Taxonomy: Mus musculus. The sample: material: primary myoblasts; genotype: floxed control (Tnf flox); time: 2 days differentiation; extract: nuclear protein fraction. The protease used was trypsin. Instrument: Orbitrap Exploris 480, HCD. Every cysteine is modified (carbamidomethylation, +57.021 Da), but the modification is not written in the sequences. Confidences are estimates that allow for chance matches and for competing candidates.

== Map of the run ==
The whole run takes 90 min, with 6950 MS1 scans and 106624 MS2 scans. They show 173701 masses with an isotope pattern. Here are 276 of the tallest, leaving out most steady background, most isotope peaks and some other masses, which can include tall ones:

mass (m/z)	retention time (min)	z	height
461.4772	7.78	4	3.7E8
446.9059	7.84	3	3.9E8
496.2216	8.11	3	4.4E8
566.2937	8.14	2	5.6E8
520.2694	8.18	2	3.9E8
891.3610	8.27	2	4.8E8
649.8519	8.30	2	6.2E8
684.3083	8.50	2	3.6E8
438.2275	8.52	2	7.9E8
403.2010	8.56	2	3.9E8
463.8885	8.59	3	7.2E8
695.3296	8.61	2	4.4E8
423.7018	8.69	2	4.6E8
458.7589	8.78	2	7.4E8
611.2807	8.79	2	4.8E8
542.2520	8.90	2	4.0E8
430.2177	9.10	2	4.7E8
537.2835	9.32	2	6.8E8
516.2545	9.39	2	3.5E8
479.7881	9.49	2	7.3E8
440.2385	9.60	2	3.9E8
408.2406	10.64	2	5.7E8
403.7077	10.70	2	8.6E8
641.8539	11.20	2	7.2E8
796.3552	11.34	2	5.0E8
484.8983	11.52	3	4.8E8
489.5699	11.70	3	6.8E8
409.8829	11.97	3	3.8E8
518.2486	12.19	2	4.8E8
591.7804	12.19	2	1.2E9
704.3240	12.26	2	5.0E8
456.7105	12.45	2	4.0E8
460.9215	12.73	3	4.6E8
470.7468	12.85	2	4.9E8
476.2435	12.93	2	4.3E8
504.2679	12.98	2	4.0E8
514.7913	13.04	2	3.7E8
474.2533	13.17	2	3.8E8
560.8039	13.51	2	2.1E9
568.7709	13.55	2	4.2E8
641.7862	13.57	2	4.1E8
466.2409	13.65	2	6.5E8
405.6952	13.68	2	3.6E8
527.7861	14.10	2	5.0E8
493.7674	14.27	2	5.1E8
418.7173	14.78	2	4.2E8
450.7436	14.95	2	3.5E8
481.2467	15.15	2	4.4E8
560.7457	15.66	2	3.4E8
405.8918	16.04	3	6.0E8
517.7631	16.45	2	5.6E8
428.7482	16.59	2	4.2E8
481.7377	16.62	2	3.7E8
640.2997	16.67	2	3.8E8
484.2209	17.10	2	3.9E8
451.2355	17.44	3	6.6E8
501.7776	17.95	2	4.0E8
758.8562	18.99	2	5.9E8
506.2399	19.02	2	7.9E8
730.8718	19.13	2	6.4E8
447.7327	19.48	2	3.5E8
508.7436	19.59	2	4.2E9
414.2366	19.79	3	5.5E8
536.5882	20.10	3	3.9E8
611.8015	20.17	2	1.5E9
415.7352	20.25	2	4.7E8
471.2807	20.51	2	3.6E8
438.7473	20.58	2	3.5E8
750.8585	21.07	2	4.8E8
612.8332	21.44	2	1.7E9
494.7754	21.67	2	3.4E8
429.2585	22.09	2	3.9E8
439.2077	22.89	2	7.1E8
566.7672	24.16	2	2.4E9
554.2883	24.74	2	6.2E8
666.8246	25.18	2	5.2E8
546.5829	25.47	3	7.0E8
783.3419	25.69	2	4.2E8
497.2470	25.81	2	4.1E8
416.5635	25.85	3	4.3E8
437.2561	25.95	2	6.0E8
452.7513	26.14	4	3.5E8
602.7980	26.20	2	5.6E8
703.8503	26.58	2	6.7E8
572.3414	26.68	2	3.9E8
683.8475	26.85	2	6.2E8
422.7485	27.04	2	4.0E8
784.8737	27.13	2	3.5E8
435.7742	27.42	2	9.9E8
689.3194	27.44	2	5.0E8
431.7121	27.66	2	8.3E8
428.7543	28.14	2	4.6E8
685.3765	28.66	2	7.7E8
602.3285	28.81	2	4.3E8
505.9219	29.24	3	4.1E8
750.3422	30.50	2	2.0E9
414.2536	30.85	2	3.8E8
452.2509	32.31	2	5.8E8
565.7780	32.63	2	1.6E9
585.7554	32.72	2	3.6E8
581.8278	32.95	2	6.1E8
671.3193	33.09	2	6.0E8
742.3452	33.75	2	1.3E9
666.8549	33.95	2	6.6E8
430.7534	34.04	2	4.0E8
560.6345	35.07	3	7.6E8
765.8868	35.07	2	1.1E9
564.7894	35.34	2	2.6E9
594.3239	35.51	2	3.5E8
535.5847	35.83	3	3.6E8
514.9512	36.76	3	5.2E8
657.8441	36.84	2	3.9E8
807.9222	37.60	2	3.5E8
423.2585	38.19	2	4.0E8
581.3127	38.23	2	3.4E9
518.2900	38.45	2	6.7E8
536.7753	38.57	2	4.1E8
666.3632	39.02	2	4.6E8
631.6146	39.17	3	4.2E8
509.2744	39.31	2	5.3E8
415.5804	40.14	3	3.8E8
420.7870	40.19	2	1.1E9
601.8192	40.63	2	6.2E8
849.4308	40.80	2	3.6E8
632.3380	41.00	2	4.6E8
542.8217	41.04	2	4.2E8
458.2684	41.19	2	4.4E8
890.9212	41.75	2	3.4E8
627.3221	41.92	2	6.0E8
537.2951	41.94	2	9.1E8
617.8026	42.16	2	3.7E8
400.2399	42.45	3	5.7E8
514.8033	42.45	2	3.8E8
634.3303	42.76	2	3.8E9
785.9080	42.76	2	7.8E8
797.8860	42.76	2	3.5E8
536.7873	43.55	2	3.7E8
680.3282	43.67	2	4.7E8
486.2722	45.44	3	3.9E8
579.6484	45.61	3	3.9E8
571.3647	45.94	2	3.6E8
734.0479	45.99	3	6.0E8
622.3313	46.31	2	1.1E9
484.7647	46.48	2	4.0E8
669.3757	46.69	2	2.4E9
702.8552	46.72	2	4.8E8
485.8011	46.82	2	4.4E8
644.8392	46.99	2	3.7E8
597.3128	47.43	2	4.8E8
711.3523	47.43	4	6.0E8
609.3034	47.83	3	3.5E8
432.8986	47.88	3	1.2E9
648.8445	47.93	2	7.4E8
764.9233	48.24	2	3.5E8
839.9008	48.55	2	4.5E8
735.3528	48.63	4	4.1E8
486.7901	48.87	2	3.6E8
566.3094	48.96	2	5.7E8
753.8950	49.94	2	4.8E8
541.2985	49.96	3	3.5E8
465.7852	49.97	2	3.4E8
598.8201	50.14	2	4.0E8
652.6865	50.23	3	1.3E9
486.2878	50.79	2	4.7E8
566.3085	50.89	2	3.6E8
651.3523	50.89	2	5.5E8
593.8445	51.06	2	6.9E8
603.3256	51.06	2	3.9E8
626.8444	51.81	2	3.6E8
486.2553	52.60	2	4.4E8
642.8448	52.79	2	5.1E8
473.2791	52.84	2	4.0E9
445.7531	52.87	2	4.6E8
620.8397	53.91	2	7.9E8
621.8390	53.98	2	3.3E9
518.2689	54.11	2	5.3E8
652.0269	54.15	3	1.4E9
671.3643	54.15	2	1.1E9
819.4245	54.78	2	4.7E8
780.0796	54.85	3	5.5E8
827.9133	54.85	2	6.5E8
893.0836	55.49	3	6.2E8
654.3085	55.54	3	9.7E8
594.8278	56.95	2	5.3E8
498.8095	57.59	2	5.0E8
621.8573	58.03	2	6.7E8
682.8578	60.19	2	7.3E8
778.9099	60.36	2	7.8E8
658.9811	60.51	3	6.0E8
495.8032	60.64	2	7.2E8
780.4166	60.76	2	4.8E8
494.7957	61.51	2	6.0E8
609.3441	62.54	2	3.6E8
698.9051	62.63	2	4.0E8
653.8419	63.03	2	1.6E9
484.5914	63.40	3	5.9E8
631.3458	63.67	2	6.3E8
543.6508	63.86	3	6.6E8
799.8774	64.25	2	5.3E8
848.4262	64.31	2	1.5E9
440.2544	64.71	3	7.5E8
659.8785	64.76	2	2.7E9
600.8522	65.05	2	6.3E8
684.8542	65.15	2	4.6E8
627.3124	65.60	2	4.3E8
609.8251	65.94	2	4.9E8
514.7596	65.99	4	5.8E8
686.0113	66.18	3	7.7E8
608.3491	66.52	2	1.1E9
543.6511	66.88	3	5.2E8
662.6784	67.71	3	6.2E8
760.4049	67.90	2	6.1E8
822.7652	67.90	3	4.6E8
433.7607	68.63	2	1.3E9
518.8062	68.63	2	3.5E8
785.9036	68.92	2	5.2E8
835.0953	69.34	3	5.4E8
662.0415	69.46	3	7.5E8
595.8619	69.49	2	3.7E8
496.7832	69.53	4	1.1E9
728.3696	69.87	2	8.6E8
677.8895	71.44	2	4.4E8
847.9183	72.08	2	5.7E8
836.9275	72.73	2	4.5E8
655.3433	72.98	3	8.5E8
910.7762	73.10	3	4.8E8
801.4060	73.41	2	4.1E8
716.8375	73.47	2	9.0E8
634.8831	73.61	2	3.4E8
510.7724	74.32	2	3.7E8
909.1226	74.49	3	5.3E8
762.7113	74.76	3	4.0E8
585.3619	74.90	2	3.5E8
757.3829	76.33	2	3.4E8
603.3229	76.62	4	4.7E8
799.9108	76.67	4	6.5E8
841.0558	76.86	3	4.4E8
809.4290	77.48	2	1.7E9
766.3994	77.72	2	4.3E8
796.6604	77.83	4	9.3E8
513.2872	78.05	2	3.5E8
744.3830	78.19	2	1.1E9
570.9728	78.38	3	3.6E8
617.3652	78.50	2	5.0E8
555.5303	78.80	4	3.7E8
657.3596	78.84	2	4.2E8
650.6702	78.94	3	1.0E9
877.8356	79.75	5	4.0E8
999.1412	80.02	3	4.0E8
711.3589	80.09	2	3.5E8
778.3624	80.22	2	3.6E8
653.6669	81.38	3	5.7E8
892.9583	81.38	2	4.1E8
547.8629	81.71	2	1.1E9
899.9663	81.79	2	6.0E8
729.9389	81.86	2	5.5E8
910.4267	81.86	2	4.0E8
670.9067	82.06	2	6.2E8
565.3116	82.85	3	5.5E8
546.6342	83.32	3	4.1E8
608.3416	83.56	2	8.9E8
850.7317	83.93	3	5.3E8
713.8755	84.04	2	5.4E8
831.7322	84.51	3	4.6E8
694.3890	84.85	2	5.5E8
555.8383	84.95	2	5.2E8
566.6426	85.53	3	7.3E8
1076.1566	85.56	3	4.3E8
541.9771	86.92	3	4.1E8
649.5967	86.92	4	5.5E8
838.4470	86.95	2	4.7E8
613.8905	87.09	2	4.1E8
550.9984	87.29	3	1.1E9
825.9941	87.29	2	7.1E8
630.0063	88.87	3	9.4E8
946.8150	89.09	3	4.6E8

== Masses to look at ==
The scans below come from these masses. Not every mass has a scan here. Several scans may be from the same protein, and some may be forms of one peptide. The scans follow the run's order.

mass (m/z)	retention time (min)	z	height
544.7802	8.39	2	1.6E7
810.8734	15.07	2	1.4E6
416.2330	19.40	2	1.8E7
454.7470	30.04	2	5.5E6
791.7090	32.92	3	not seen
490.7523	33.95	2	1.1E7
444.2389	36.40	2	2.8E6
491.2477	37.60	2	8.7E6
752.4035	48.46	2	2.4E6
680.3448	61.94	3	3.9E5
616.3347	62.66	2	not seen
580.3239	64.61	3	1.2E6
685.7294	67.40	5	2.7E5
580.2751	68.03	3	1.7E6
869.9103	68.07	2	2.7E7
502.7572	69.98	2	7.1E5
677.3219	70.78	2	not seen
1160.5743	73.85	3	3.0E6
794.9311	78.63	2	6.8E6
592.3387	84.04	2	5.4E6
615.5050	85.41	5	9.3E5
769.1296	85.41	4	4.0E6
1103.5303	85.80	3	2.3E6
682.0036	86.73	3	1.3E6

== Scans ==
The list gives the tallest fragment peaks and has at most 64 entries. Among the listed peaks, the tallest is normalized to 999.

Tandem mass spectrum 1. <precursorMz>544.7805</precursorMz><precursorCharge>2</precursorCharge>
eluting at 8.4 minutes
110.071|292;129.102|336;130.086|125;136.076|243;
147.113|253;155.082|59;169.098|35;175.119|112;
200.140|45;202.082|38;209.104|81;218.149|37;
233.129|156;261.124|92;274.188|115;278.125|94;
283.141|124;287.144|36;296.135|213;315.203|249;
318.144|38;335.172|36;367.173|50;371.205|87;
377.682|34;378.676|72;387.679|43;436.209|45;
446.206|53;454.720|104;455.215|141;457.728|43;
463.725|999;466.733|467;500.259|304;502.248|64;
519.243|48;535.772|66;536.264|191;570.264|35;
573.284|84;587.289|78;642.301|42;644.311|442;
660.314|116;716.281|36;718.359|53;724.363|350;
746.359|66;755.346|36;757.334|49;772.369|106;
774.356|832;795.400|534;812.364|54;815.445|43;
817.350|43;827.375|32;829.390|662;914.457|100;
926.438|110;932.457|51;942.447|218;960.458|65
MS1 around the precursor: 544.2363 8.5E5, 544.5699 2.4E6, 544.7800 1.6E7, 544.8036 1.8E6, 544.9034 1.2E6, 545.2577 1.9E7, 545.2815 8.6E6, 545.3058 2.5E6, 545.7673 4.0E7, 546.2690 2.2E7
Best hit: RVDMASNPAK
Confidence in the match: 0.99
Source protein: Tenascin (Tnc, Q80YX1)
Identified fragments: 129.102 (y(1)-H2O); 130.086 (y(1)-NH3); 147.113 (y(1)); 200.140 (y(2)-H2O); 218.149 (y(2)); 283.141 (internal NPA); 287.144 (b(5)++); 315.203 (y(3)); 371.205 (b(3)); 378.676 (b(7)-H2O++); 387.679 (b(7)++); 436.209 (b(8)++); 457.728 (y(9)-H2O++); 466.733 (y(9)++); 502.248 (b(4)); 535.772 (precursor-H2O++); 536.264 (precursor-NH3++); 573.284 (b(5)); 642.301 (b(6)-H2O); 660.314 (b(6)); 718.359 (y(7)); 746.359 (a(7)); 757.334 (b(7)-NH3); 774.356 (b(7)); 914.457 (y(9)-H2O); 932.457 (y(9)); 942.447 (b(9))
Probable second peptide in the scan: SAHAGTYEVR [z=2] - 175.119 (y(1)); 274.188 (y(2)); 296.135 (b(3)); 367.173 (b(4)); 724.363 (y(6)); 795.400 (y(7)); 817.350 (b(8))

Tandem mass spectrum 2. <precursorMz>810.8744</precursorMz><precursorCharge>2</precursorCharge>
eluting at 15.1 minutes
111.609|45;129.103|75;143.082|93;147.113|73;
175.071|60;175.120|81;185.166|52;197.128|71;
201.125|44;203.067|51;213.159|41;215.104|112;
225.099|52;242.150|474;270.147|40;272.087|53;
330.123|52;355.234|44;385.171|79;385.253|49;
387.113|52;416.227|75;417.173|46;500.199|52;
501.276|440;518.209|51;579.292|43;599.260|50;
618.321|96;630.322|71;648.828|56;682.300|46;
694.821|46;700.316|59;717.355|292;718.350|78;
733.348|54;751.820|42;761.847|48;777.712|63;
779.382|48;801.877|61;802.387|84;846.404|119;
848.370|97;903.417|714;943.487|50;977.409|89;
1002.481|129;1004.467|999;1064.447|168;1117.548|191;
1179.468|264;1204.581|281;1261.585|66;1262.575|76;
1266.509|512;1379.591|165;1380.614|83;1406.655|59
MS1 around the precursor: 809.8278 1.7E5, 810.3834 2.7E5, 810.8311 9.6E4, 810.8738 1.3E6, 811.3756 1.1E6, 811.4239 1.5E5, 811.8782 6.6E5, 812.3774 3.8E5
Best hit: AAVLSDSEDDAGNASAK
Confidence in the match: 0.99
Source protein: Protein IWS1 homolog (Iws1, Q8C1D8)
Identified fragments: 129.103 (y(1)-H2O); 143.082 (b(2)); 147.113 (y(1)); 201.125 (y(2)-NH3); 242.150 (b(3)); 355.234 (b(4)); 618.321 (y(7)); 733.348 (y(8)); 848.370 (y(9)); 977.409 (y(10)); 1064.447 (y(11)); 1179.468 (y(12)); 1266.509 (y(13)); 1379.591 (y(14))

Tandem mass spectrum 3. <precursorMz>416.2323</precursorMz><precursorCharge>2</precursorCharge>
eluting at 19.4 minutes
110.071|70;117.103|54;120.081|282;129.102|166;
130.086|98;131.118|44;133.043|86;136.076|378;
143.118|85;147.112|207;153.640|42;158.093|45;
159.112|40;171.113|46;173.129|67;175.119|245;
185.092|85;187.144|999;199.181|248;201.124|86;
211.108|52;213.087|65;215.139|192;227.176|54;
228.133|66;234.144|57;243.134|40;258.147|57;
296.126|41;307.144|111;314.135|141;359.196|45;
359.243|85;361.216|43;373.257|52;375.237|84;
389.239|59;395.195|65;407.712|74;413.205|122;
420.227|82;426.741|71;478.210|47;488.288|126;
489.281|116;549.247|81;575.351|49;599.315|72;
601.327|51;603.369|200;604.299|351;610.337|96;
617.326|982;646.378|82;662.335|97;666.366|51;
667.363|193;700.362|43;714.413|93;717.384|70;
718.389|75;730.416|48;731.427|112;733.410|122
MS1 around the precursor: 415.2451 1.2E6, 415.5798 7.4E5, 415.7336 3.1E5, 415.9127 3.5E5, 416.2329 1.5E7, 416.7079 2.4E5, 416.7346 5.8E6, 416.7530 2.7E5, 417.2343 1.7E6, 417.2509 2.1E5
Best hit: TLEEAIR
Confidence in the match: 0.65
Close rivals: TIEELAR (prob. 0.20)
More than one peptide fits the precursor and some of the fragments.
Source protein: Annexin A11 (Anxa11, P97384) (or a close relative), if the peptide is right
Identified fragments (top candidate): 158.093 (y(1)-NH3); 175.119 (y(1)); 187.144 (a(2)); 215.139 (b(2)); 359.243 (y(3)); 407.712 (precursor-NH3++); 488.288 (y(4)); 599.315 (y(5)-H2O); 617.326 (y(5)); 730.416 (y(6))

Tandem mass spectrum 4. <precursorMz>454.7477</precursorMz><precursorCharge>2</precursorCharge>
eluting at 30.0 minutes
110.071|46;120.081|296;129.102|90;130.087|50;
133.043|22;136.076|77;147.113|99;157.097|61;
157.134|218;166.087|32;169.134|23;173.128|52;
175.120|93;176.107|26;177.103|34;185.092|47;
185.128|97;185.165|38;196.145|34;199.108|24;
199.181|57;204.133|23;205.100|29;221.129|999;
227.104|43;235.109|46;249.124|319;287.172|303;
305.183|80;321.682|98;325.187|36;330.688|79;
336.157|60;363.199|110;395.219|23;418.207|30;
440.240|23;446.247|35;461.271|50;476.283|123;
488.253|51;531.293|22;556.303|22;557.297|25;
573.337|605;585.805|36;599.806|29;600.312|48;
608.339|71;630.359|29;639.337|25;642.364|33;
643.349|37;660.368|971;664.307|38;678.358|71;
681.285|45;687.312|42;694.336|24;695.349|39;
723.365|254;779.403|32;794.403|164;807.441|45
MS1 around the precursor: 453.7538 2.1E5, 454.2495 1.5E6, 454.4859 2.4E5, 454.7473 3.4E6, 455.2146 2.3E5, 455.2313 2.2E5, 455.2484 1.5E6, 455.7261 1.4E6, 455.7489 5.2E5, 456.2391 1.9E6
Best hit: TFSPLSTR
Confidence in the match: 0.99
Source protein: Neuropilin-1 (Nrp1, P97333)
Identified fragments: 120.081 (F immonium); 157.097 (internal SP-CO); 175.120 (y(1)); 185.092 (internal SP); 221.129 (a(2)); 235.109 (internal FS); 249.124 (b(2)); 287.172 (y(5)++); 321.682 (y(6)-H2O++); 330.688 (y(6)++); 336.157 (b(3)); 363.199 (y(3)); 395.219 (y(7)-H2O++); 476.283 (y(4)); 573.337 (y(5)); 642.364 (y(6)-H2O); 643.349 (y(6)-NH3); 660.368 (y(6)); 807.441 (y(7))

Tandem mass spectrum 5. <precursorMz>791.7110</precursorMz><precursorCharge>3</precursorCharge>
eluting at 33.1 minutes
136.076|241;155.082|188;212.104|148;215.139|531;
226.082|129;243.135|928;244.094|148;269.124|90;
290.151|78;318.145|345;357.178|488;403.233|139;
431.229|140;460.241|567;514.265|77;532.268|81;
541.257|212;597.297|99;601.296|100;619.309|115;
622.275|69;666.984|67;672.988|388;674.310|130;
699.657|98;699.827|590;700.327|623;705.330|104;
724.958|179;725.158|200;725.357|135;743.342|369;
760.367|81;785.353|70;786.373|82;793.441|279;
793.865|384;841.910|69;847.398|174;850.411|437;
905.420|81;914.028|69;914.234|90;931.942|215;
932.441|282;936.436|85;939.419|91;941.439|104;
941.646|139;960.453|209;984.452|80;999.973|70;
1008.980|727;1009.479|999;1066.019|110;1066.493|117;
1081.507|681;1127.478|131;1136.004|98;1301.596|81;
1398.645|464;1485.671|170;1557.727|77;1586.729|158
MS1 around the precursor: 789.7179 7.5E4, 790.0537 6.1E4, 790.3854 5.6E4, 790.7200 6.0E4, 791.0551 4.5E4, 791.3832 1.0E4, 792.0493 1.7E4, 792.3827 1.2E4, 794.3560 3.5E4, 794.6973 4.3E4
Best hit: IENPGYLTSPGYPHSYHPSEK
Confidence in the match: 0.99
Source protein: Neuropilin-1 (Nrp1, P97333)
Identified fragments: 136.076 (Y immonium); 155.082 (internal PG); 212.104 (internal NP); 215.139 (a(2)); 226.082 (internal EN-H2O); 243.135 (b(2)); 244.094 (internal EN); 269.124 (internal NPG); 290.151 (y(5)-H2O++); 318.145 (internal PGY); 357.178 (b(3)); 431.229 (internal PGYL); 460.241 (y(4)); 541.257 (y(9)++); 597.297 (y(5)); 619.309 (internal PGYLTS); 622.275 (internal PHSYH); 672.988 (y(18)+++); 674.310 (b(6)); 699.827 (y(12)++); 700.327 (y(12)++ 13C); 743.342 (y(13)++); 760.367 (y(6)); 785.353 (y(14)-NH3++); 793.865 (y(14)++); 847.398 (y(7)); 850.411 (y(15)++); 931.942 (y(16)++); 932.441 (y(16)++ 13C); 960.453 (y(17)++); 984.452 (y(8)); 999.973 (y(18)-H2O++); 1008.980 (y(18)++); 1009.479 (y(18)++ 13C); 1081.507 (y(9)); 1301.596 (y(11)); 1398.645 (y(12)); 1485.671 (y(13)); 1586.729 (y(14))

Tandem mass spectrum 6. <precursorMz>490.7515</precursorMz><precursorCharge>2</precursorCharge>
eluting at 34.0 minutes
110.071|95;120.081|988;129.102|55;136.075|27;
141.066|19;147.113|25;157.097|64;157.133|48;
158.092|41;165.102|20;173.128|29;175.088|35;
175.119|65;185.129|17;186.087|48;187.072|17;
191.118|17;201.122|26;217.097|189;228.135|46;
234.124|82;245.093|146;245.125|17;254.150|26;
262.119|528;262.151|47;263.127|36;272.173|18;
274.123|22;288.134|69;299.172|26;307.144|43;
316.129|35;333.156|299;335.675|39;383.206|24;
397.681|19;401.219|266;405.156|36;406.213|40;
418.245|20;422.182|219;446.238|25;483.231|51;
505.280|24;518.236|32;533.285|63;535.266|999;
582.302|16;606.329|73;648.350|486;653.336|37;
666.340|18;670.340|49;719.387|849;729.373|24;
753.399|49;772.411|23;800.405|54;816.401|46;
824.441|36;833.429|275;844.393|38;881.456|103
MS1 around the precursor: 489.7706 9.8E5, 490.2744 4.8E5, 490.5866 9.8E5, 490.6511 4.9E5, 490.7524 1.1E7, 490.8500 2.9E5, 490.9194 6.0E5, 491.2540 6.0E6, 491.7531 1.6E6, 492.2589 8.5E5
Best hit: FNAILCSR
Confidence in the match: 0.99
Source protein: Annexin A11 (Anxa11, P97384)
Identified fragments: 120.081 (F immonium); 157.133 (internal AI-CO); 158.092 (y(1)-NH3); 175.119 (y(1)); 185.129 (internal AI); 186.087 (internal NA); 234.124 (a(2)); 245.093 (b(2)-NH3); 245.125 (y(2)-NH3); 262.119 (b(2)); 262.151 (y(2)); 274.123 (internal LC); 299.172 (internal NAI); 316.129 (b(3)-NH3); 333.156 (b(3)); 405.156 (y(3)-NH3); 418.245 (a(4)); 422.182 (y(3)); 446.238 (b(4)); 518.236 (y(4)-NH3); 535.266 (y(4)); 648.350 (y(5)); 719.387 (y(6)); 816.401 (y(7)-NH3); 833.429 (y(7))

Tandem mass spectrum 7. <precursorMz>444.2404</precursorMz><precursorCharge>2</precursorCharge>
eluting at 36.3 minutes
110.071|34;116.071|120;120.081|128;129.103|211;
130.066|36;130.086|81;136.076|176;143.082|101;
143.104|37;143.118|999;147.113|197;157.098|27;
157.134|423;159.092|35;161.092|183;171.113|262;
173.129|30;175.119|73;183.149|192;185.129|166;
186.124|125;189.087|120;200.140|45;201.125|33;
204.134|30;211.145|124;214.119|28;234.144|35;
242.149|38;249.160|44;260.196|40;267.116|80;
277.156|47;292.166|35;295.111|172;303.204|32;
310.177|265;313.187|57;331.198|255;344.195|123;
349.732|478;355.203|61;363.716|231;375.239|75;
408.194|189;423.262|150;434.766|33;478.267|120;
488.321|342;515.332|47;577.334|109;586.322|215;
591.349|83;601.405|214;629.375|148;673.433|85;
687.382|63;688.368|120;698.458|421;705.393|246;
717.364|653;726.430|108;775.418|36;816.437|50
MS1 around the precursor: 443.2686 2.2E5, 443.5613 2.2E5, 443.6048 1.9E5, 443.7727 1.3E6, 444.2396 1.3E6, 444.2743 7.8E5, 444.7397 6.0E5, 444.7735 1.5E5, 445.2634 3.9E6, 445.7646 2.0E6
Best hit: AVMYLYK
Confidence in the match: 0.99
Source protein: Protein IWS1 homolog (Iws1, Q8C1D8)
Identified fragments: 129.103 (y(1)-H2O); 130.086 (y(1)-NH3); 136.076 (Y immonium); 143.118 (a(2)); 147.113 (y(1)); 171.113 (b(2)); 292.166 (y(2)-H2O); 310.177 (y(2)); 408.194 (internal MYL); 423.262 (y(3)); 586.322 (y(4)); 717.364 (y(5)); 816.437 (y(6))

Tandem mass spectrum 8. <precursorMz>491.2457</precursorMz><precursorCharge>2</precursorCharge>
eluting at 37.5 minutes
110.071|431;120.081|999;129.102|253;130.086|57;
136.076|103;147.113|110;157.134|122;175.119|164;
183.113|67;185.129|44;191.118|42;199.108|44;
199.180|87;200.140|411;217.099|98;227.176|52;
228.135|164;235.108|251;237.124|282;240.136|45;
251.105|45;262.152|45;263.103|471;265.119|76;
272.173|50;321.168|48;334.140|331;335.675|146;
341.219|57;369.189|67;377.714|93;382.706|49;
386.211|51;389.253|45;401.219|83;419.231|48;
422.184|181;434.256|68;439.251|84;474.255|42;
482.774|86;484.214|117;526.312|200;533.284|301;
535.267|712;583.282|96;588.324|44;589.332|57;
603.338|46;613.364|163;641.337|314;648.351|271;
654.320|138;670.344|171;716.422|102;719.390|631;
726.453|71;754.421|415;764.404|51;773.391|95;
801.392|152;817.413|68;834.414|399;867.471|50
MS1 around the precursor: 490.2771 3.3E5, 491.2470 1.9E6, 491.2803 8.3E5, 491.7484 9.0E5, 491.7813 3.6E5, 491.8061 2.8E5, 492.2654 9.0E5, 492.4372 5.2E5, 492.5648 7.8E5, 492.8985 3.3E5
Relative to scan 6, the neutral mass is about 0.99 Da heavier. Shared peaks include that scan's y(1), y(2), y(3), y(4), y(5) and y(6). Shifted by that mass: scan 6's b(2) to 263.103, b(3) to 334.140, y(7) to 834.414.
Best hit: FN(+0.98)AILCSR
Confidence in the match: 0.99
Source protein: Annexin A11 (Anxa11, P97384)
Identified fragments: 120.081 (F immonium); 157.134 (internal AI-CO); 175.119 (y(1)); 185.129 (internal AI); 199.180 (internal IL-CO); 227.176 (internal IL); 235.108 (a(2)); 262.152 (y(2)); 263.103 (b(2)); 334.140 (b(3)); 422.184 (y(3)); 535.267 (y(4)); 648.351 (y(5)); 719.390 (y(6)); 834.414 (y(7))

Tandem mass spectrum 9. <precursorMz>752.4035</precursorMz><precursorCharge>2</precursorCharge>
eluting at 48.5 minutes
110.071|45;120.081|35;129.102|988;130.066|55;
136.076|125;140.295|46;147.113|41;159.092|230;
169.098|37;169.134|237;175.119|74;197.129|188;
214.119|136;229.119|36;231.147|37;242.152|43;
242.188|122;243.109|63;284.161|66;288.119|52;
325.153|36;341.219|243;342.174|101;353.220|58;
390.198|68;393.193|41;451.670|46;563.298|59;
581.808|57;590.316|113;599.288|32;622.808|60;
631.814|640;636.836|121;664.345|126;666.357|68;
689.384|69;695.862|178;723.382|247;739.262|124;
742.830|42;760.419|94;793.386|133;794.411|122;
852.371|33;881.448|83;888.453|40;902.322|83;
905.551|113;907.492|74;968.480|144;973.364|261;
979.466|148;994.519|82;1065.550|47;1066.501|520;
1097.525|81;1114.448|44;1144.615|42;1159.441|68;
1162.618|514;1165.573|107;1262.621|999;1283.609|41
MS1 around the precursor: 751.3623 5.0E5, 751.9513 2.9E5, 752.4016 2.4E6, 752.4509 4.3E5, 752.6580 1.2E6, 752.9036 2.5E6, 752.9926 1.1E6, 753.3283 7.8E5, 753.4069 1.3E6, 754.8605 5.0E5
Best hit: IKPVSWETGISMR
Confidence in the match: 0.99
Source protein: Neuropilin-1 (Nrp1, P97333)
Identified fragments: 159.092 (W immonium); 175.119 (y(1)); 242.188 (b(2)); 284.161 (internal PVS); 288.119 (internal ETG); 393.193 (y(3)); 563.298 (y(5)); 622.808 (y(11)-H2O++); 631.814 (y(11)++); 664.345 (y(6)); 695.862 (y(12)++); 793.386 (y(7)); 979.466 (y(8)); 1066.501 (y(9)); 1165.573 (y(10)); 1262.621 (y(11))

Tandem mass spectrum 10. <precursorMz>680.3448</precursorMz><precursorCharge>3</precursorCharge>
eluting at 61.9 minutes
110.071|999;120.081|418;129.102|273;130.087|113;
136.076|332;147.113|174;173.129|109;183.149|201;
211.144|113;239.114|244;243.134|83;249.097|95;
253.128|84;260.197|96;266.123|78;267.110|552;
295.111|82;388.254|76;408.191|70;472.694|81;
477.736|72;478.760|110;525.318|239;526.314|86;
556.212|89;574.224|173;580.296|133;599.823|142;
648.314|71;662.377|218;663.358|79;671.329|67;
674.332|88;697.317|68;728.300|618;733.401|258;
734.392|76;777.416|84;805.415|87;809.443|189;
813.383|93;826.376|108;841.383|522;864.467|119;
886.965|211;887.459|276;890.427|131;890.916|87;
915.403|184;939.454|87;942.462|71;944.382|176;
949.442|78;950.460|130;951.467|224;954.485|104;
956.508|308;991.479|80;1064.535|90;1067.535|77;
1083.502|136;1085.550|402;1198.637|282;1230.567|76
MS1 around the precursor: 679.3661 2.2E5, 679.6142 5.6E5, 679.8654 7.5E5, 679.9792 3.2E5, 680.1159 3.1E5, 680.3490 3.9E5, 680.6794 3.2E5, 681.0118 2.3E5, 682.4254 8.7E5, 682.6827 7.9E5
Best hit: HEYGSPGILEFFHHQLK
Confidence in the match: 0.99
Source protein: Cytoplasmic FMR1-interacting protein 1 (Cyfip1, Q7TMB8) (or a close relative)
Identified fragments: 110.071 (H immonium); 120.081 (F immonium); 129.102 (y(1)-H2O); 130.087 (y(1)-NH3); 136.076 (Y immonium); 147.113 (y(1)); 239.114 (a(2)); 243.134 (internal LE); 249.097 (b(2)-H2O); 260.197 (y(2)); 266.123 (internal HQ); 267.110 (b(2)); 388.254 (y(3)); 477.736 (b(9)++); 478.760 (y(7)++); 525.318 (y(4)); 556.212 (b(5)-H2O); 574.224 (b(5)); 599.823 (y(9)++); 662.377 (y(5)); 674.332 (precursor-H2O+++); 728.300 (b(7)); 733.401 (y(12)++); 805.415 (y(14)++); 809.443 (y(6)); 826.376 (b(14)++); 841.383 (b(8)); 886.965 (y(15)++); 887.459 (y(15)++ 13C); 890.427 (b(15)++); 942.462 (y(16)-H2O++); 951.467 (y(16)++); 954.485 (b(9)); 956.508 (y(7)); 1067.535 (y(8)-H2O); 1083.502 (b(10)); 1085.550 (y(8)); 1198.637 (y(9)); 1230.567 (b(11))

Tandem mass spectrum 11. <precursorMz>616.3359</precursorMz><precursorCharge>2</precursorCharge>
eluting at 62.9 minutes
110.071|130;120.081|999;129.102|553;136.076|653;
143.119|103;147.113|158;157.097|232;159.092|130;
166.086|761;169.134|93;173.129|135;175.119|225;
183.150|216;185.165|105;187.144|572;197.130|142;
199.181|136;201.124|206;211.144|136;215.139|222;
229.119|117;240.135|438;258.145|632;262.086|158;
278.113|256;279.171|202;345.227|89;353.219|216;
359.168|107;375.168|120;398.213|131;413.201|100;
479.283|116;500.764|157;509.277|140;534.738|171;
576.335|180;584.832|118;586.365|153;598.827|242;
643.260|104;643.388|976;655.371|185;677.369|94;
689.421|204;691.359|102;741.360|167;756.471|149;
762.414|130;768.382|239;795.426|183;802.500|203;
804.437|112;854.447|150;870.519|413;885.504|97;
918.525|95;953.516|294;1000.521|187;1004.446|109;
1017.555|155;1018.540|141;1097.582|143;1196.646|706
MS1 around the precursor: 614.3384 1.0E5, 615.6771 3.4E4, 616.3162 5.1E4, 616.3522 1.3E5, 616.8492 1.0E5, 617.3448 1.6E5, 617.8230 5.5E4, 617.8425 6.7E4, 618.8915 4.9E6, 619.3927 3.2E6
Best hit: no peptide assigned

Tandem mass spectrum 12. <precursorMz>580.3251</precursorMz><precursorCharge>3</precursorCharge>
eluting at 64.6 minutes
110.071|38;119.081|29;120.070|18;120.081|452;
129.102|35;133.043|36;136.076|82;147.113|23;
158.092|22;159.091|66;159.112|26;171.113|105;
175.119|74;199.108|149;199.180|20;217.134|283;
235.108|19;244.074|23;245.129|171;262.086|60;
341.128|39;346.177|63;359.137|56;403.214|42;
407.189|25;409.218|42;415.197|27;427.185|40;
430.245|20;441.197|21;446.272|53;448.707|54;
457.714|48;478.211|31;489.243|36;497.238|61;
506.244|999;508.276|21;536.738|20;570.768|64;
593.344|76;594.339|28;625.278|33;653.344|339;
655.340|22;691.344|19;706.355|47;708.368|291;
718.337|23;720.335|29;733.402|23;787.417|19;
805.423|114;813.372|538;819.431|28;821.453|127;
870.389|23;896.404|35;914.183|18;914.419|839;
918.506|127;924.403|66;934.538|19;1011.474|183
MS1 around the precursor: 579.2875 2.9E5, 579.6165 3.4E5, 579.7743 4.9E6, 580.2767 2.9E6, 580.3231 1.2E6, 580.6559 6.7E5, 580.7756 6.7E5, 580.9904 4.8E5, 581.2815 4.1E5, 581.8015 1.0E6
Best hit: KHPEVDVLIN(+0.98)FASLR
Confidence in the match: 0.99
Source protein: ATP-citrate synthase (Acly, Q91V92)
Identified fragments: 110.071 (H immonium); 120.081 (F immonium); 158.092 (y(1)-NH3); 175.119 (y(1)); 346.177 (y(6)-NH3++); 403.214 (b(7)++); 441.197 (internal PEVD); 446.272 (y(4)); 593.344 (y(5)); 691.344 (y(6)-NH3); 706.355 (b(6)); 708.368 (y(6)); 787.417 (b(7)-H2O); 805.423 (b(7)); 821.453 (y(7)); 918.506 (b(8)); 934.538 (y(8))

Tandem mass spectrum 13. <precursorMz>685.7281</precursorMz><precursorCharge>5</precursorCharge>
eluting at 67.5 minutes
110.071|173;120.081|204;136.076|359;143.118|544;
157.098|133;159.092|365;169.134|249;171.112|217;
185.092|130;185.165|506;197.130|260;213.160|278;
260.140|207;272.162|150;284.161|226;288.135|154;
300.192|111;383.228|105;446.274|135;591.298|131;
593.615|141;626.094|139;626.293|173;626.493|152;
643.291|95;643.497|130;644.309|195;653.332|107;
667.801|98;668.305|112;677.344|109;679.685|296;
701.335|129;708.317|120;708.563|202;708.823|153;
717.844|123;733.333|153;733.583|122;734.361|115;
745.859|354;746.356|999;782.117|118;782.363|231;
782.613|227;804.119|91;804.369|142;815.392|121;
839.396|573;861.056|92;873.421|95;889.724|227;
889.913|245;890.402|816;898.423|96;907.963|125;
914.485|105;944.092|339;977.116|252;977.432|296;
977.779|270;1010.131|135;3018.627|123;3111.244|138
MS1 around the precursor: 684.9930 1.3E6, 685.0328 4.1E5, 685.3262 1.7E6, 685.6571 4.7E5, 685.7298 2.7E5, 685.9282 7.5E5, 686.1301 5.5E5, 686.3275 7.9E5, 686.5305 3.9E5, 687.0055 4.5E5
Best hit: LVSPVVYSQSSAHCMTFWYHMSGSHVGTLR
Confidence in the match: 0.90
Source protein: Neuropilin-1 (Nrp1, P97333)
Identified fragments: 110.071 (H immonium); 120.081 (F immonium); 136.076 (Y immonium); 159.092 (W immonium); 185.165 (a(2)); 213.160 (b(2)); 272.162 (internal GTL); 284.161 (internal VSP); 300.192 (b(3)); 383.228 (internal VSPV); 446.274 (y(4)); 591.298 (y(11)++); 593.615 (y(15)+++); 839.396 (y(14)++); 889.724 (y(23)+++); 889.913 (y(15)++); 944.092 (y(24)+++); 977.116 (y(25)+++); 1010.131 (y(26)+++)

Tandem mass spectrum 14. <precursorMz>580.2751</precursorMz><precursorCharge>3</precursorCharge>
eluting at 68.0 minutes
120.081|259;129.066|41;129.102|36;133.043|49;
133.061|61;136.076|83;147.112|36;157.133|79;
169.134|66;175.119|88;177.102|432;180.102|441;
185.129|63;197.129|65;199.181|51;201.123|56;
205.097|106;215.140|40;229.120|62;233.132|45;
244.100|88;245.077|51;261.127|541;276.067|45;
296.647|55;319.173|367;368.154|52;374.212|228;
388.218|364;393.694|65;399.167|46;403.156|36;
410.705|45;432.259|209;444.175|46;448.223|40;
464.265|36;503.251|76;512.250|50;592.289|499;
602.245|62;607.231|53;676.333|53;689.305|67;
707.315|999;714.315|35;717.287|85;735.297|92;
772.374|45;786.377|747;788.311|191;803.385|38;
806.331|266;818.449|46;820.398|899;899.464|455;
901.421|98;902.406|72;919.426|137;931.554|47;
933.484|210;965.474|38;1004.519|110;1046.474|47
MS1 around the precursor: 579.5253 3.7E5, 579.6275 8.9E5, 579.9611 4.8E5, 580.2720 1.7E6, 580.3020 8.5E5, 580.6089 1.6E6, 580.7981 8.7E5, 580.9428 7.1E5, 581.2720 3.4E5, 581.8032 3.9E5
Best hit: GFGTDEQAIIDCLGSR
Confidence in the match: 0.99
Source protein: Annexin A11 (Anxa11, P97384)
Identified fragments: 120.081 (F immonium); 133.043 (C(cam) immonium); 157.133 (internal AI-CO); 175.119 (y(1)); 177.102 (a(2)); 185.129 (internal AI); 201.123 (internal ID-CO); 205.097 (b(2)); 229.120 (internal ID); 245.077 (internal DE); 276.067 (internal DC); 296.647 (y(5)++); 319.173 (y(3)); 410.705 (y(7)++); 432.259 (y(4)); 444.175 (internal DEQA); 592.289 (y(5)); 607.231 (b(6)); 689.305 (y(6)-H2O); 707.315 (y(6)); 717.287 (b(7)-H2O); 735.297 (b(7)); 806.331 (b(8)); 820.398 (y(7)); 919.426 (b(9)); 933.484 (y(8)); 1004.519 (y(9))
Probable second peptide in the scan: IM(+15.99)LPWDPSGK [z=2] - 147.112 (y(1)); 261.127 (b(2)); 374.212 (b(3)); 388.218 (y(4)); 503.251 (y(5)); 772.374 (b(6)); 786.377 (y(7)); 899.464 (y(8))

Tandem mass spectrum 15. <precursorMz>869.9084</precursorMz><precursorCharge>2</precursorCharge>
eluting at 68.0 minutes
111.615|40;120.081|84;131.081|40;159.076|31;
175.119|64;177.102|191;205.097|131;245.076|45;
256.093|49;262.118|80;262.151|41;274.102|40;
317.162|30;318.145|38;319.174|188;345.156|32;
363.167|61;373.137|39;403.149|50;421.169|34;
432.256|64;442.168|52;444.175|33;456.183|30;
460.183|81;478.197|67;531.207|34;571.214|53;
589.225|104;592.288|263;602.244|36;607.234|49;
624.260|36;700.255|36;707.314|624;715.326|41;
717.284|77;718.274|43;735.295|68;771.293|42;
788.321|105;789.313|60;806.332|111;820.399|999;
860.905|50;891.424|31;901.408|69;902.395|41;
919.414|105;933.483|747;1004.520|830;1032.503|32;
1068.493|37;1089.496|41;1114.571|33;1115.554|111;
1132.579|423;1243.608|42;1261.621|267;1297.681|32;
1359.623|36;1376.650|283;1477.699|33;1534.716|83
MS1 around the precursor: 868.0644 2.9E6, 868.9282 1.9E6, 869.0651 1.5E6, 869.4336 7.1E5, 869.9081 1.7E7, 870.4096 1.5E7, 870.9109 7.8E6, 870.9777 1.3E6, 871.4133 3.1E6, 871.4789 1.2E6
Same neutral mass as scan 14, in a different charge state and at about the same time. The peaks in common include that scan's y(1), y(3), y(4), y(5), y(6), y(7), y(8) and y(9).
Best hit: GFGTDEQAIIDCLGSR
Confidence in the match: 0.99
Source protein: Annexin A11 (Anxa11, P97384)
Identified fragments: 120.081 (F immonium); 131.081 (internal GT-CO); 159.076 (internal GT); 175.119 (y(1)); 177.102 (a(2)); 205.097 (b(2)); 245.076 (internal DE); 256.093 (internal GTD-H2O); 262.118 (b(3)); 262.151 (y(2)); 274.102 (internal GTD); 319.174 (y(3)); 345.156 (b(4)-H2O); 363.167 (b(4)); 373.137 (internal DEQ); 403.149 (internal GTDE); 421.169 (internal FGTD); 432.256 (y(4)); 444.175 (internal DEQA); 460.183 (b(5)-H2O); 478.197 (b(5)); 589.225 (b(6)-H2O); 592.288 (y(5)); 607.234 (b(6)); 707.314 (y(6)); 717.284 (b(7)-H2O); 718.274 (b(7)-NH3); 735.295 (b(7)); 788.321 (b(8)-H2O); 806.332 (b(8)); 820.399 (y(7)); 860.905 (precursor-H2O++); 891.424 (a(9)); 901.408 (b(9)-H2O); 902.395 (b(9)-NH3); 919.414 (b(9)); 933.483 (y(8)); 1004.520 (y(9)); 1032.503 (b(10)); 1114.571 (y(10)-H2O); 1115.554 (y(10)-NH3); 1132.579 (y(10)); 1243.608 (y(11)-H2O); 1261.621 (y(11)); 1359.623 (y(12)-NH3); 1376.650 (y(12)); 1477.699 (y(13)); 1534.716 (y(14))

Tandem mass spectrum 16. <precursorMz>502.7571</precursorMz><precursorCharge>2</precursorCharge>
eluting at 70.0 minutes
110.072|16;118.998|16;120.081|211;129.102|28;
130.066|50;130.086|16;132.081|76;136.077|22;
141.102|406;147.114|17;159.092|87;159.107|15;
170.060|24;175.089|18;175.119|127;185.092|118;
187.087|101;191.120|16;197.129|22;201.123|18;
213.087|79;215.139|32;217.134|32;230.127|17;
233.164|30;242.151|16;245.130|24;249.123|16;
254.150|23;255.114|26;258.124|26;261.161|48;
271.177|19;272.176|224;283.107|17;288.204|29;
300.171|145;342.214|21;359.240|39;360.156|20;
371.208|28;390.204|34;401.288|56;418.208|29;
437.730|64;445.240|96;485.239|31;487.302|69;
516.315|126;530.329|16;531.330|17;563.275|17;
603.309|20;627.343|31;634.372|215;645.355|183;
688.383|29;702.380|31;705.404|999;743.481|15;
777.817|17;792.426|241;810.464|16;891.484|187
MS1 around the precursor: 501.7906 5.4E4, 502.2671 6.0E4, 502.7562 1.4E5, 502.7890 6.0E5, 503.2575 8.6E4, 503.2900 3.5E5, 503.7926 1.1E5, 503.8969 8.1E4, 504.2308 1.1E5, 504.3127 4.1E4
Best hit: DPFEDLLR
Confidence in the match: 0.99
Source protein: DENN domain-containing protein 1A (Dennd1a, Q8K382)
Identified fragments: 120.081 (F immonium); 175.119 (y(1)); 185.092 (a(2)); 213.087 (b(2)); 271.177 (y(2)-NH3); 288.204 (y(2)); 360.156 (b(3)); 401.288 (y(3)); 445.240 (y(7)++); 516.315 (y(4)); 627.343 (y(5)-H2O); 645.355 (y(5)); 792.426 (y(6))

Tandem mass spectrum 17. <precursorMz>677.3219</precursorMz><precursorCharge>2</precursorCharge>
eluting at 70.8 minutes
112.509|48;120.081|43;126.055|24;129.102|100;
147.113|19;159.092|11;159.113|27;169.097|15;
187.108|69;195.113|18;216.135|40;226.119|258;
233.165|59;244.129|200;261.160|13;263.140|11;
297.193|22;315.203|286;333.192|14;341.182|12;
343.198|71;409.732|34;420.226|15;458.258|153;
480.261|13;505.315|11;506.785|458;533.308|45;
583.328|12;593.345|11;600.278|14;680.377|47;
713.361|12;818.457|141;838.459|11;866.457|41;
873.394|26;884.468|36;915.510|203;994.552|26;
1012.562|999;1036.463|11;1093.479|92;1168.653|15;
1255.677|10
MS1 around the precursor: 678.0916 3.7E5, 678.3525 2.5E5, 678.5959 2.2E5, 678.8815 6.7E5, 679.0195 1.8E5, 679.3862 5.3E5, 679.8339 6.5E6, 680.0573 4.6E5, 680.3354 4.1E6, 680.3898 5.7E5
Best hit: FIGYCIYFDR
Confidence in the match: 0.90
Source protein: Mitochondrial import receptor subunit TOM20 homolog (Tomm20, Q9DCC8)
Identified fragments: 120.081 (F immonium); 233.165 (a(2)); 261.160 (b(2)); 600.278 (y(4)); 713.361 (y(5)); 873.394 (y(6)); 1036.463 (y(7)); 1093.479 (y(8))

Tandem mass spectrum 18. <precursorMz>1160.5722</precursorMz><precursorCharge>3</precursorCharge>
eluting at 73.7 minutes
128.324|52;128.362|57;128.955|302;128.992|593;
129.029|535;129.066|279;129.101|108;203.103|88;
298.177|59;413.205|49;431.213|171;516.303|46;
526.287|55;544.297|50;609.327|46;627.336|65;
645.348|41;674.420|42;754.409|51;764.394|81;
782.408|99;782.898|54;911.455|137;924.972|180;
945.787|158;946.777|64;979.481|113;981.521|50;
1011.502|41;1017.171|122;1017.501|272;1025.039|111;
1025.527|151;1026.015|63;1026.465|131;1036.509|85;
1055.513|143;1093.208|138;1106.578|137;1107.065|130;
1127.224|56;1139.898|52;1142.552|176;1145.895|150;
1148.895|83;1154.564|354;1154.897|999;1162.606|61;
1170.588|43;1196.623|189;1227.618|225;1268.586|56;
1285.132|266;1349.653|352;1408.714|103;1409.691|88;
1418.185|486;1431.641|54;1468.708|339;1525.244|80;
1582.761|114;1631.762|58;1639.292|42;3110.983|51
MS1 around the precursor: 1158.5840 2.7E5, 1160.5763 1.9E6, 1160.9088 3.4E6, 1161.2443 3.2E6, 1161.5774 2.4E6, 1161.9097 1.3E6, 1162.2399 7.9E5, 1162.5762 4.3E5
Best hit: TTIDLTHEDNQYSIGNLRPDTEYEVSLISR
Confidence in the match: 0.99
Source protein: Tenascin (Tnc, Q80YX1)
Identified fragments: 203.103 (b(2)); 298.177 (b(3)-H2O); 413.205 (b(4)-H2O); 431.213 (b(4)); 516.303 (a(5)); 526.287 (b(5)-H2O); 544.297 (b(5)); 627.336 (b(6)-H2O); 645.348 (b(6)); 674.420 (y(6)); 754.409 (a(7)); 764.394 (b(7)-H2O); 782.408 (b(7)); 782.898 (y(13)++); 911.455 (b(8)); 924.972 (y(16)++); 981.521 (y(17)++); 1025.039 (y(18)++); 1026.465 (b(9)); 1036.509 (b(18)++); 1055.513 (y(27)+++); 1093.208 (y(28)+++); 1106.578 (y(19)++); 1142.552 (b(20)++); 1154.564 (precursor-H2O+++); 1154.897 (precursor-NH3+++); 1170.588 (y(20)++); 1196.623 (y(10)); 1227.618 (y(21)++); 1268.586 (b(11)); 1285.132 (y(22)++); 1349.653 (y(23)++); 1408.714 (y(12)); 1409.691 (y(24)-NH3++); 1418.185 (y(24)++); 1431.641 (b(12)); 1468.708 (y(25)++); 1525.244 (y(26)++); 1582.761 (y(27)++); 1631.762 (b(14)); 1639.292 (y(28)++)

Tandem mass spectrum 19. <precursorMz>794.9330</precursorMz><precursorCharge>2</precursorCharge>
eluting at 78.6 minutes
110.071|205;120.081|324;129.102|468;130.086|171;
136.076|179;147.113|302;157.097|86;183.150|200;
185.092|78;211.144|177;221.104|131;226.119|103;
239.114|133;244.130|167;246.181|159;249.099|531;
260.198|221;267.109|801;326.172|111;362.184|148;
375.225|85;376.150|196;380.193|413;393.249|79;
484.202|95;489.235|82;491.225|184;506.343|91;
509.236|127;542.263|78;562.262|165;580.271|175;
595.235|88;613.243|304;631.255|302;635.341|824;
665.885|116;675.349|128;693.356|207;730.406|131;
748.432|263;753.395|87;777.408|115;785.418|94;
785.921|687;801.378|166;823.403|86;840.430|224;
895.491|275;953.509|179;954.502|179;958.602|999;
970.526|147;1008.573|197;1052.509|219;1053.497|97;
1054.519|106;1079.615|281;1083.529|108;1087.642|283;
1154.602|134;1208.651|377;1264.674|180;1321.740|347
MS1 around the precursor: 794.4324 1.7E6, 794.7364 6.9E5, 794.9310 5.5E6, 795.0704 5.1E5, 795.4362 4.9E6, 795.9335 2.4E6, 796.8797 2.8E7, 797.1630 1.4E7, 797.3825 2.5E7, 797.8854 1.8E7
Best hit: EEDKEPLIELFVK
Confidence in the match: 0.90
Source protein: Chloride intracellular channel protein 4 (Clic4, Q9QYB1)
Identified fragments: 120.081 (F immonium); 129.102 (y(1)-H2O); 130.086 (y(1)-NH3); 147.113 (y(1)); 246.181 (y(2)); 393.249 (y(3)); 484.202 (b(4)-H2O); 506.343 (y(4)); 542.263 (b(9)++); 613.243 (b(5)-H2O); 631.255 (b(5)); 665.885 (y(11)++); 730.406 (y(12)++); 785.921 (precursor-H2O++); 958.602 (y(8)); 1083.529 (b(9)); 1087.642 (y(9))
Probable second peptide in the scan: EHLEALFLPYDLK [z=2] - 260.198 (y(2)); 267.109 (b(2)); 375.225 (y(3)); 380.193 (b(3)); 509.236 (b(4)); 580.271 (b(5)); 635.341 (y(5)); 693.356 (b(6)); 840.430 (b(7)); 895.491 (y(7)); 953.509 (b(8)); 1008.573 (y(8)); 1079.615 (y(9)); 1208.651 (y(10)); 1321.740 (y(11))

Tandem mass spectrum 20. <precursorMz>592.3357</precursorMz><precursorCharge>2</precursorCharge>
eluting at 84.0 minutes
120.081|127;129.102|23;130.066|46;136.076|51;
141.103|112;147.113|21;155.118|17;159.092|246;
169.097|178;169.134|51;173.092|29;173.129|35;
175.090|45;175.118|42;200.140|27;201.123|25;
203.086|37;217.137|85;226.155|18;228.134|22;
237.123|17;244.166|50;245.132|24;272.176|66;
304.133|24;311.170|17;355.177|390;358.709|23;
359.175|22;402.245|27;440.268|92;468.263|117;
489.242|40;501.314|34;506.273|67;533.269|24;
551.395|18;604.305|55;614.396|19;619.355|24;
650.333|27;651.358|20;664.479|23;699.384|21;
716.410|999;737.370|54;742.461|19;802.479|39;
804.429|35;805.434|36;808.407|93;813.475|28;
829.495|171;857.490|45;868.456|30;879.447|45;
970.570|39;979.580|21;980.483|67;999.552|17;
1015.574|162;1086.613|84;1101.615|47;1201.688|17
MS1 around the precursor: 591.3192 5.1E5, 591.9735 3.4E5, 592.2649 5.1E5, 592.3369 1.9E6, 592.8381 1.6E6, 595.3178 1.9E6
Best hit: PAWLPLPSFR
Confidence in the match: 0.99
Source protein: Lanosterol 14-alpha demethylase (Cyp51a1, Q8K0C4)
Identified fragments: 120.081 (F immonium); 141.103 (a(2)); 159.092 (W immonium); 169.097 (b(2)); 175.118 (y(1)); 355.177 (b(3)); 358.709 (y(6)++); 440.268 (a(4)); 468.263 (b(4)); 489.242 (y(4)-NH3); 506.273 (y(4)); 619.355 (y(5)); 699.384 (y(6)-NH3); 716.410 (y(6)); 829.495 (y(7)); 1015.574 (y(8)); 1086.613 (y(9))

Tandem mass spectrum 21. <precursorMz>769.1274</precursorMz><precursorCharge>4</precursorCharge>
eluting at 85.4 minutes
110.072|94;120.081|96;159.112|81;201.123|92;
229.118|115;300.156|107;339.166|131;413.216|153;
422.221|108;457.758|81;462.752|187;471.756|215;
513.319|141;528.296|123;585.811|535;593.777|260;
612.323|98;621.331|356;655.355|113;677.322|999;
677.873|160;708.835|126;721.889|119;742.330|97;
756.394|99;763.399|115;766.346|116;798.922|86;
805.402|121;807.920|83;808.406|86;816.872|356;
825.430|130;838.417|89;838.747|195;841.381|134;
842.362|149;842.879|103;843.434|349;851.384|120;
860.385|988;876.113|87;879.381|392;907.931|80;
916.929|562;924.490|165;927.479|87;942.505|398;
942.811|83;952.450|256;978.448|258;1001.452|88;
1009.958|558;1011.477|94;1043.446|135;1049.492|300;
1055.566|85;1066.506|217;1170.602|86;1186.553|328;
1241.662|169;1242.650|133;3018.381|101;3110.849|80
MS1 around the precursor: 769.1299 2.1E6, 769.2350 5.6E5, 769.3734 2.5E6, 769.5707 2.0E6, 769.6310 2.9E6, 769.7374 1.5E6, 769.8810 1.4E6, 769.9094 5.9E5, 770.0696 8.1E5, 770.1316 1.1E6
Best hit: KHEFLTSVLDALSTDMVHAVSDPSSSSGR
Confidence in the match: 0.99
Source protein: SPARC-related modular calcium-binding protein 2 (Smoc2, Q8CD91)
Identified fragments: 110.072 (H immonium); 120.081 (F immonium); 201.123 (internal LS); 229.118 (internal LD); 300.156 (internal LDA); 339.166 (y(7)++); 413.216 (b(7)-H2O++); 422.221 (b(7)++); 462.752 (b(8)-H2O++); 471.756 (b(8)++); 528.296 (b(9)++); 585.811 (b(10)++); 593.777 (y(12)++); 612.323 (b(11)-H2O++); 621.331 (b(11)++); 655.355 (b(5)); 677.322 (y(7)); 677.873 (b(12)++); 708.835 (y(14)++); 756.394 (b(6)); 763.399 (b(14)-NH3++); 766.346 (y(15)++); 816.872 (y(16)++); 825.430 (b(7)-H2O); 843.434 (b(7)); 851.384 (y(17)-H2O++); 860.385 (y(17)++); 879.381 (y(9)); 907.931 (y(18)-H2O++); 916.929 (y(18)++); 924.490 (b(8)-H2O); 942.505 (b(8)); 952.450 (y(19)++); 978.448 (y(10)); 1001.452 (y(20)-NH3++); 1009.958 (y(20)++); 1049.492 (y(11)); 1066.506 (y(21)++); 1170.602 (b(10)); 1186.553 (y(12)); 1241.662 (b(11))

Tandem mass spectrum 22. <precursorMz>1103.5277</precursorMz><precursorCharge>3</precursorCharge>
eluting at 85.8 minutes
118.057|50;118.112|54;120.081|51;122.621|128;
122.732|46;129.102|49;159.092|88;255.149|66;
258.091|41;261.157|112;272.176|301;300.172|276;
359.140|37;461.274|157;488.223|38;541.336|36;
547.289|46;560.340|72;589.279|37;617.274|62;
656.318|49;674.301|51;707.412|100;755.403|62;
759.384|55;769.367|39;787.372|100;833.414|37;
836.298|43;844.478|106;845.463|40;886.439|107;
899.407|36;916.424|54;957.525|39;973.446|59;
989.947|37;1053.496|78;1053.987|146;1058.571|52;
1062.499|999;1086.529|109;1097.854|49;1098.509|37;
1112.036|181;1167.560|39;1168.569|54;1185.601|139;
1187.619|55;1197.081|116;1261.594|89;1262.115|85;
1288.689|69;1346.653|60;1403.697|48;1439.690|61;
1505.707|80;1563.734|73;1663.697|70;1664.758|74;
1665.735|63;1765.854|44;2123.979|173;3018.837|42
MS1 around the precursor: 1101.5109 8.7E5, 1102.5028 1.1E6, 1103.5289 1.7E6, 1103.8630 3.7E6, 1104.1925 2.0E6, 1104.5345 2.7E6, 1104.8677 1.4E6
Best hit: WLMGEGLEGLVPCTTTCDTETLHFVSINK
Confidence in the match: 0.99
Source protein: Paired amphipathic helix protein Sin3a (Sin3a, Q60520)
Identified fragments: 120.081 (F immonium); 129.102 (y(1)-H2O); 159.092 (W immonium); 258.091 (internal PC); 261.157 (y(2)); 272.176 (a(2)); 300.172 (b(2)); 359.140 (internal PCT); 461.274 (y(4)); 560.340 (y(5)); 589.279 (a(5)); 617.274 (b(5)); 674.301 (b(6)); 707.412 (y(6)); 759.384 (a(7)); 769.367 (b(7)-H2O); 787.372 (b(7)); 844.478 (y(7)); 916.424 (b(8)); 973.446 (b(9)); 1053.496 (y(18)-H2O++); 1053.987 (y(18)-NH3++); 1062.499 (y(18)++); 1086.529 (b(10)); 1097.854 (precursor-NH3+++); 1112.036 (y(19)++); 1168.569 (y(20)++); 1185.601 (b(11)); 1197.081 (y(21)++); 1261.594 (y(22)++); 1288.689 (y(11)); 1346.653 (y(24)++); 1403.697 (y(12)); 1439.690 (y(26)++); 1563.734 (y(13)); 1765.854 (y(15)); 2123.979 (y(18))

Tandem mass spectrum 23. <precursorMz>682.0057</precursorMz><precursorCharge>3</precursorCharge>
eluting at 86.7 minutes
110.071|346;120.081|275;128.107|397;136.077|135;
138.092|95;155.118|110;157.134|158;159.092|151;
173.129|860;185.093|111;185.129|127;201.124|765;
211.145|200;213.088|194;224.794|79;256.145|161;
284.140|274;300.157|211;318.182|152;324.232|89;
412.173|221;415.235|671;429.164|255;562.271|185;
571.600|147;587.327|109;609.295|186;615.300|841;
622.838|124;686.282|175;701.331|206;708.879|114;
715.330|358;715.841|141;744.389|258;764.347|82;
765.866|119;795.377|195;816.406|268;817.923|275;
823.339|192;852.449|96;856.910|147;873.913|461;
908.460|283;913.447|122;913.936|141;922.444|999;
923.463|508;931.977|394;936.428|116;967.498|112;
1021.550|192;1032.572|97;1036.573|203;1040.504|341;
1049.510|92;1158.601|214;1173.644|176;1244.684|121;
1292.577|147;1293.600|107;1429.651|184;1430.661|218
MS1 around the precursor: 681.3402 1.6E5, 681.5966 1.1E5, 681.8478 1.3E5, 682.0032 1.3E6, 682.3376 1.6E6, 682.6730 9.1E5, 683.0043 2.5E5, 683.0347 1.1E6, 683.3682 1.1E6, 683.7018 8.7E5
Best hit: VTPDTDWAHLLQDHPWL
Confidence in the match: 0.99
Source protein: ATP-citrate synthase (Acly, Q91V92)
Identified fragments: 110.071 (H immonium); 159.092 (W immonium); 173.129 (a(2)); 201.124 (b(2)); 318.182 (y(2)); 415.235 (y(3)); 429.164 (internal PDTD); 615.300 (y(15)+++); 686.282 (internal PDTDWA); 795.377 (y(6)); 816.406 (y(13)++); 873.913 (y(14)++); 908.460 (y(7)); 913.447 (y(15)-H2O++); 913.936 (y(15)-NH3++); 922.444 (y(15)++); 1021.550 (y(8)); 1158.601 (y(9))

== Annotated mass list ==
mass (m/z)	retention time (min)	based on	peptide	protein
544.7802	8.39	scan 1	RVDMASNPAK	Tnc
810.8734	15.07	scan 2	AAVLSDSEDDAGNASAK	Iws1
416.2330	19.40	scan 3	TLEEAIR (uncertain)	Anxa11 (or a close relative), if the peptide is right
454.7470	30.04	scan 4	TFSPLSTR	Nrp1
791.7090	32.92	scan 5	IENPGYLTSPGYPHSYHPSEK	Nrp1
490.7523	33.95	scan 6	FNAILCSR	Anxa11
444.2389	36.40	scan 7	AVMYLYK	Iws1
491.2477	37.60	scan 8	FN(+0.98)AILCSR	Anxa11
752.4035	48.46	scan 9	IKPVSWETGISMR	Nrp1
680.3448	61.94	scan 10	HEYGSPGILEFFHHQLK	Cyfip1 (or a close relative)
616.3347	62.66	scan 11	unassigned	-
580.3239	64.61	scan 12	KHPEVDVLIN(+0.98)FASLR	Acly
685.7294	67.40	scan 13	LVSPVVYSQSSAHCMTFWYHMSGSHVGTLR	Nrp1
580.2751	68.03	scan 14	GFGTDEQAIIDCLGSR	Anxa11
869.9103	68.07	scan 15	GFGTDEQAIIDCLGSR	Anxa11
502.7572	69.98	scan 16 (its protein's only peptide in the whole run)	DPFEDLLR	Dennd1a (rests on one peptide)
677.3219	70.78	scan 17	FIGYCIYFDR	Tomm20
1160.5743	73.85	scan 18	TTIDLTHEDNQYSIGNLRPDTEYEVSLISR	Tnc
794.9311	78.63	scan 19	EEDKEPLIELFVK	Clic4
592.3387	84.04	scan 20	PAWLPLPSFR	Cyp51a1
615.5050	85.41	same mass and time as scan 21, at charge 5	KHEFLTSVLDALSTDMVHAVSDPSSSSGR	Smoc2
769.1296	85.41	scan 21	KHEFLTSVLDALSTDMVHAVSDPSSSSGR	Smoc2
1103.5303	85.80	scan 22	WLMGEGLEGLVPCTTTCDTETLHFVSINK	Sin3a
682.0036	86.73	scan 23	VTPDTDWAHLLQDHPWL	Acly

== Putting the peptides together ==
- Scans 1 and 18: 2 peptides of Tenascin (Tnc, Q80YX1). These scans cover residues 847-886 of its 2110 residues.
- Scans 2 and 7: 2 peptides of Protein IWS1 homolog (Iws1, Q8C1D8). These scans cover residues 339-355 and 607-613 of its 766 residues.
- Scans 4, 5, 9 and 13: 4 peptides of Neuropilin-1 (Nrp1, P97333). These scans cover residues 33-53, 406-418, 553-560 and 708-737 of its 923 residues.
- Scans 6, 8, 14 and 15: 2 peptides of Annexin A11 (Anxa11, P97384). These scans cover residues 213-228 and 377-384 of its 503 residues. Scan 3 may belong here too.
- Scans 12 and 23: 2 peptides of ATP-citrate synthase (Acly, Q91V92). These scans cover residues 34-50 and 552-566 of its 1091 residues.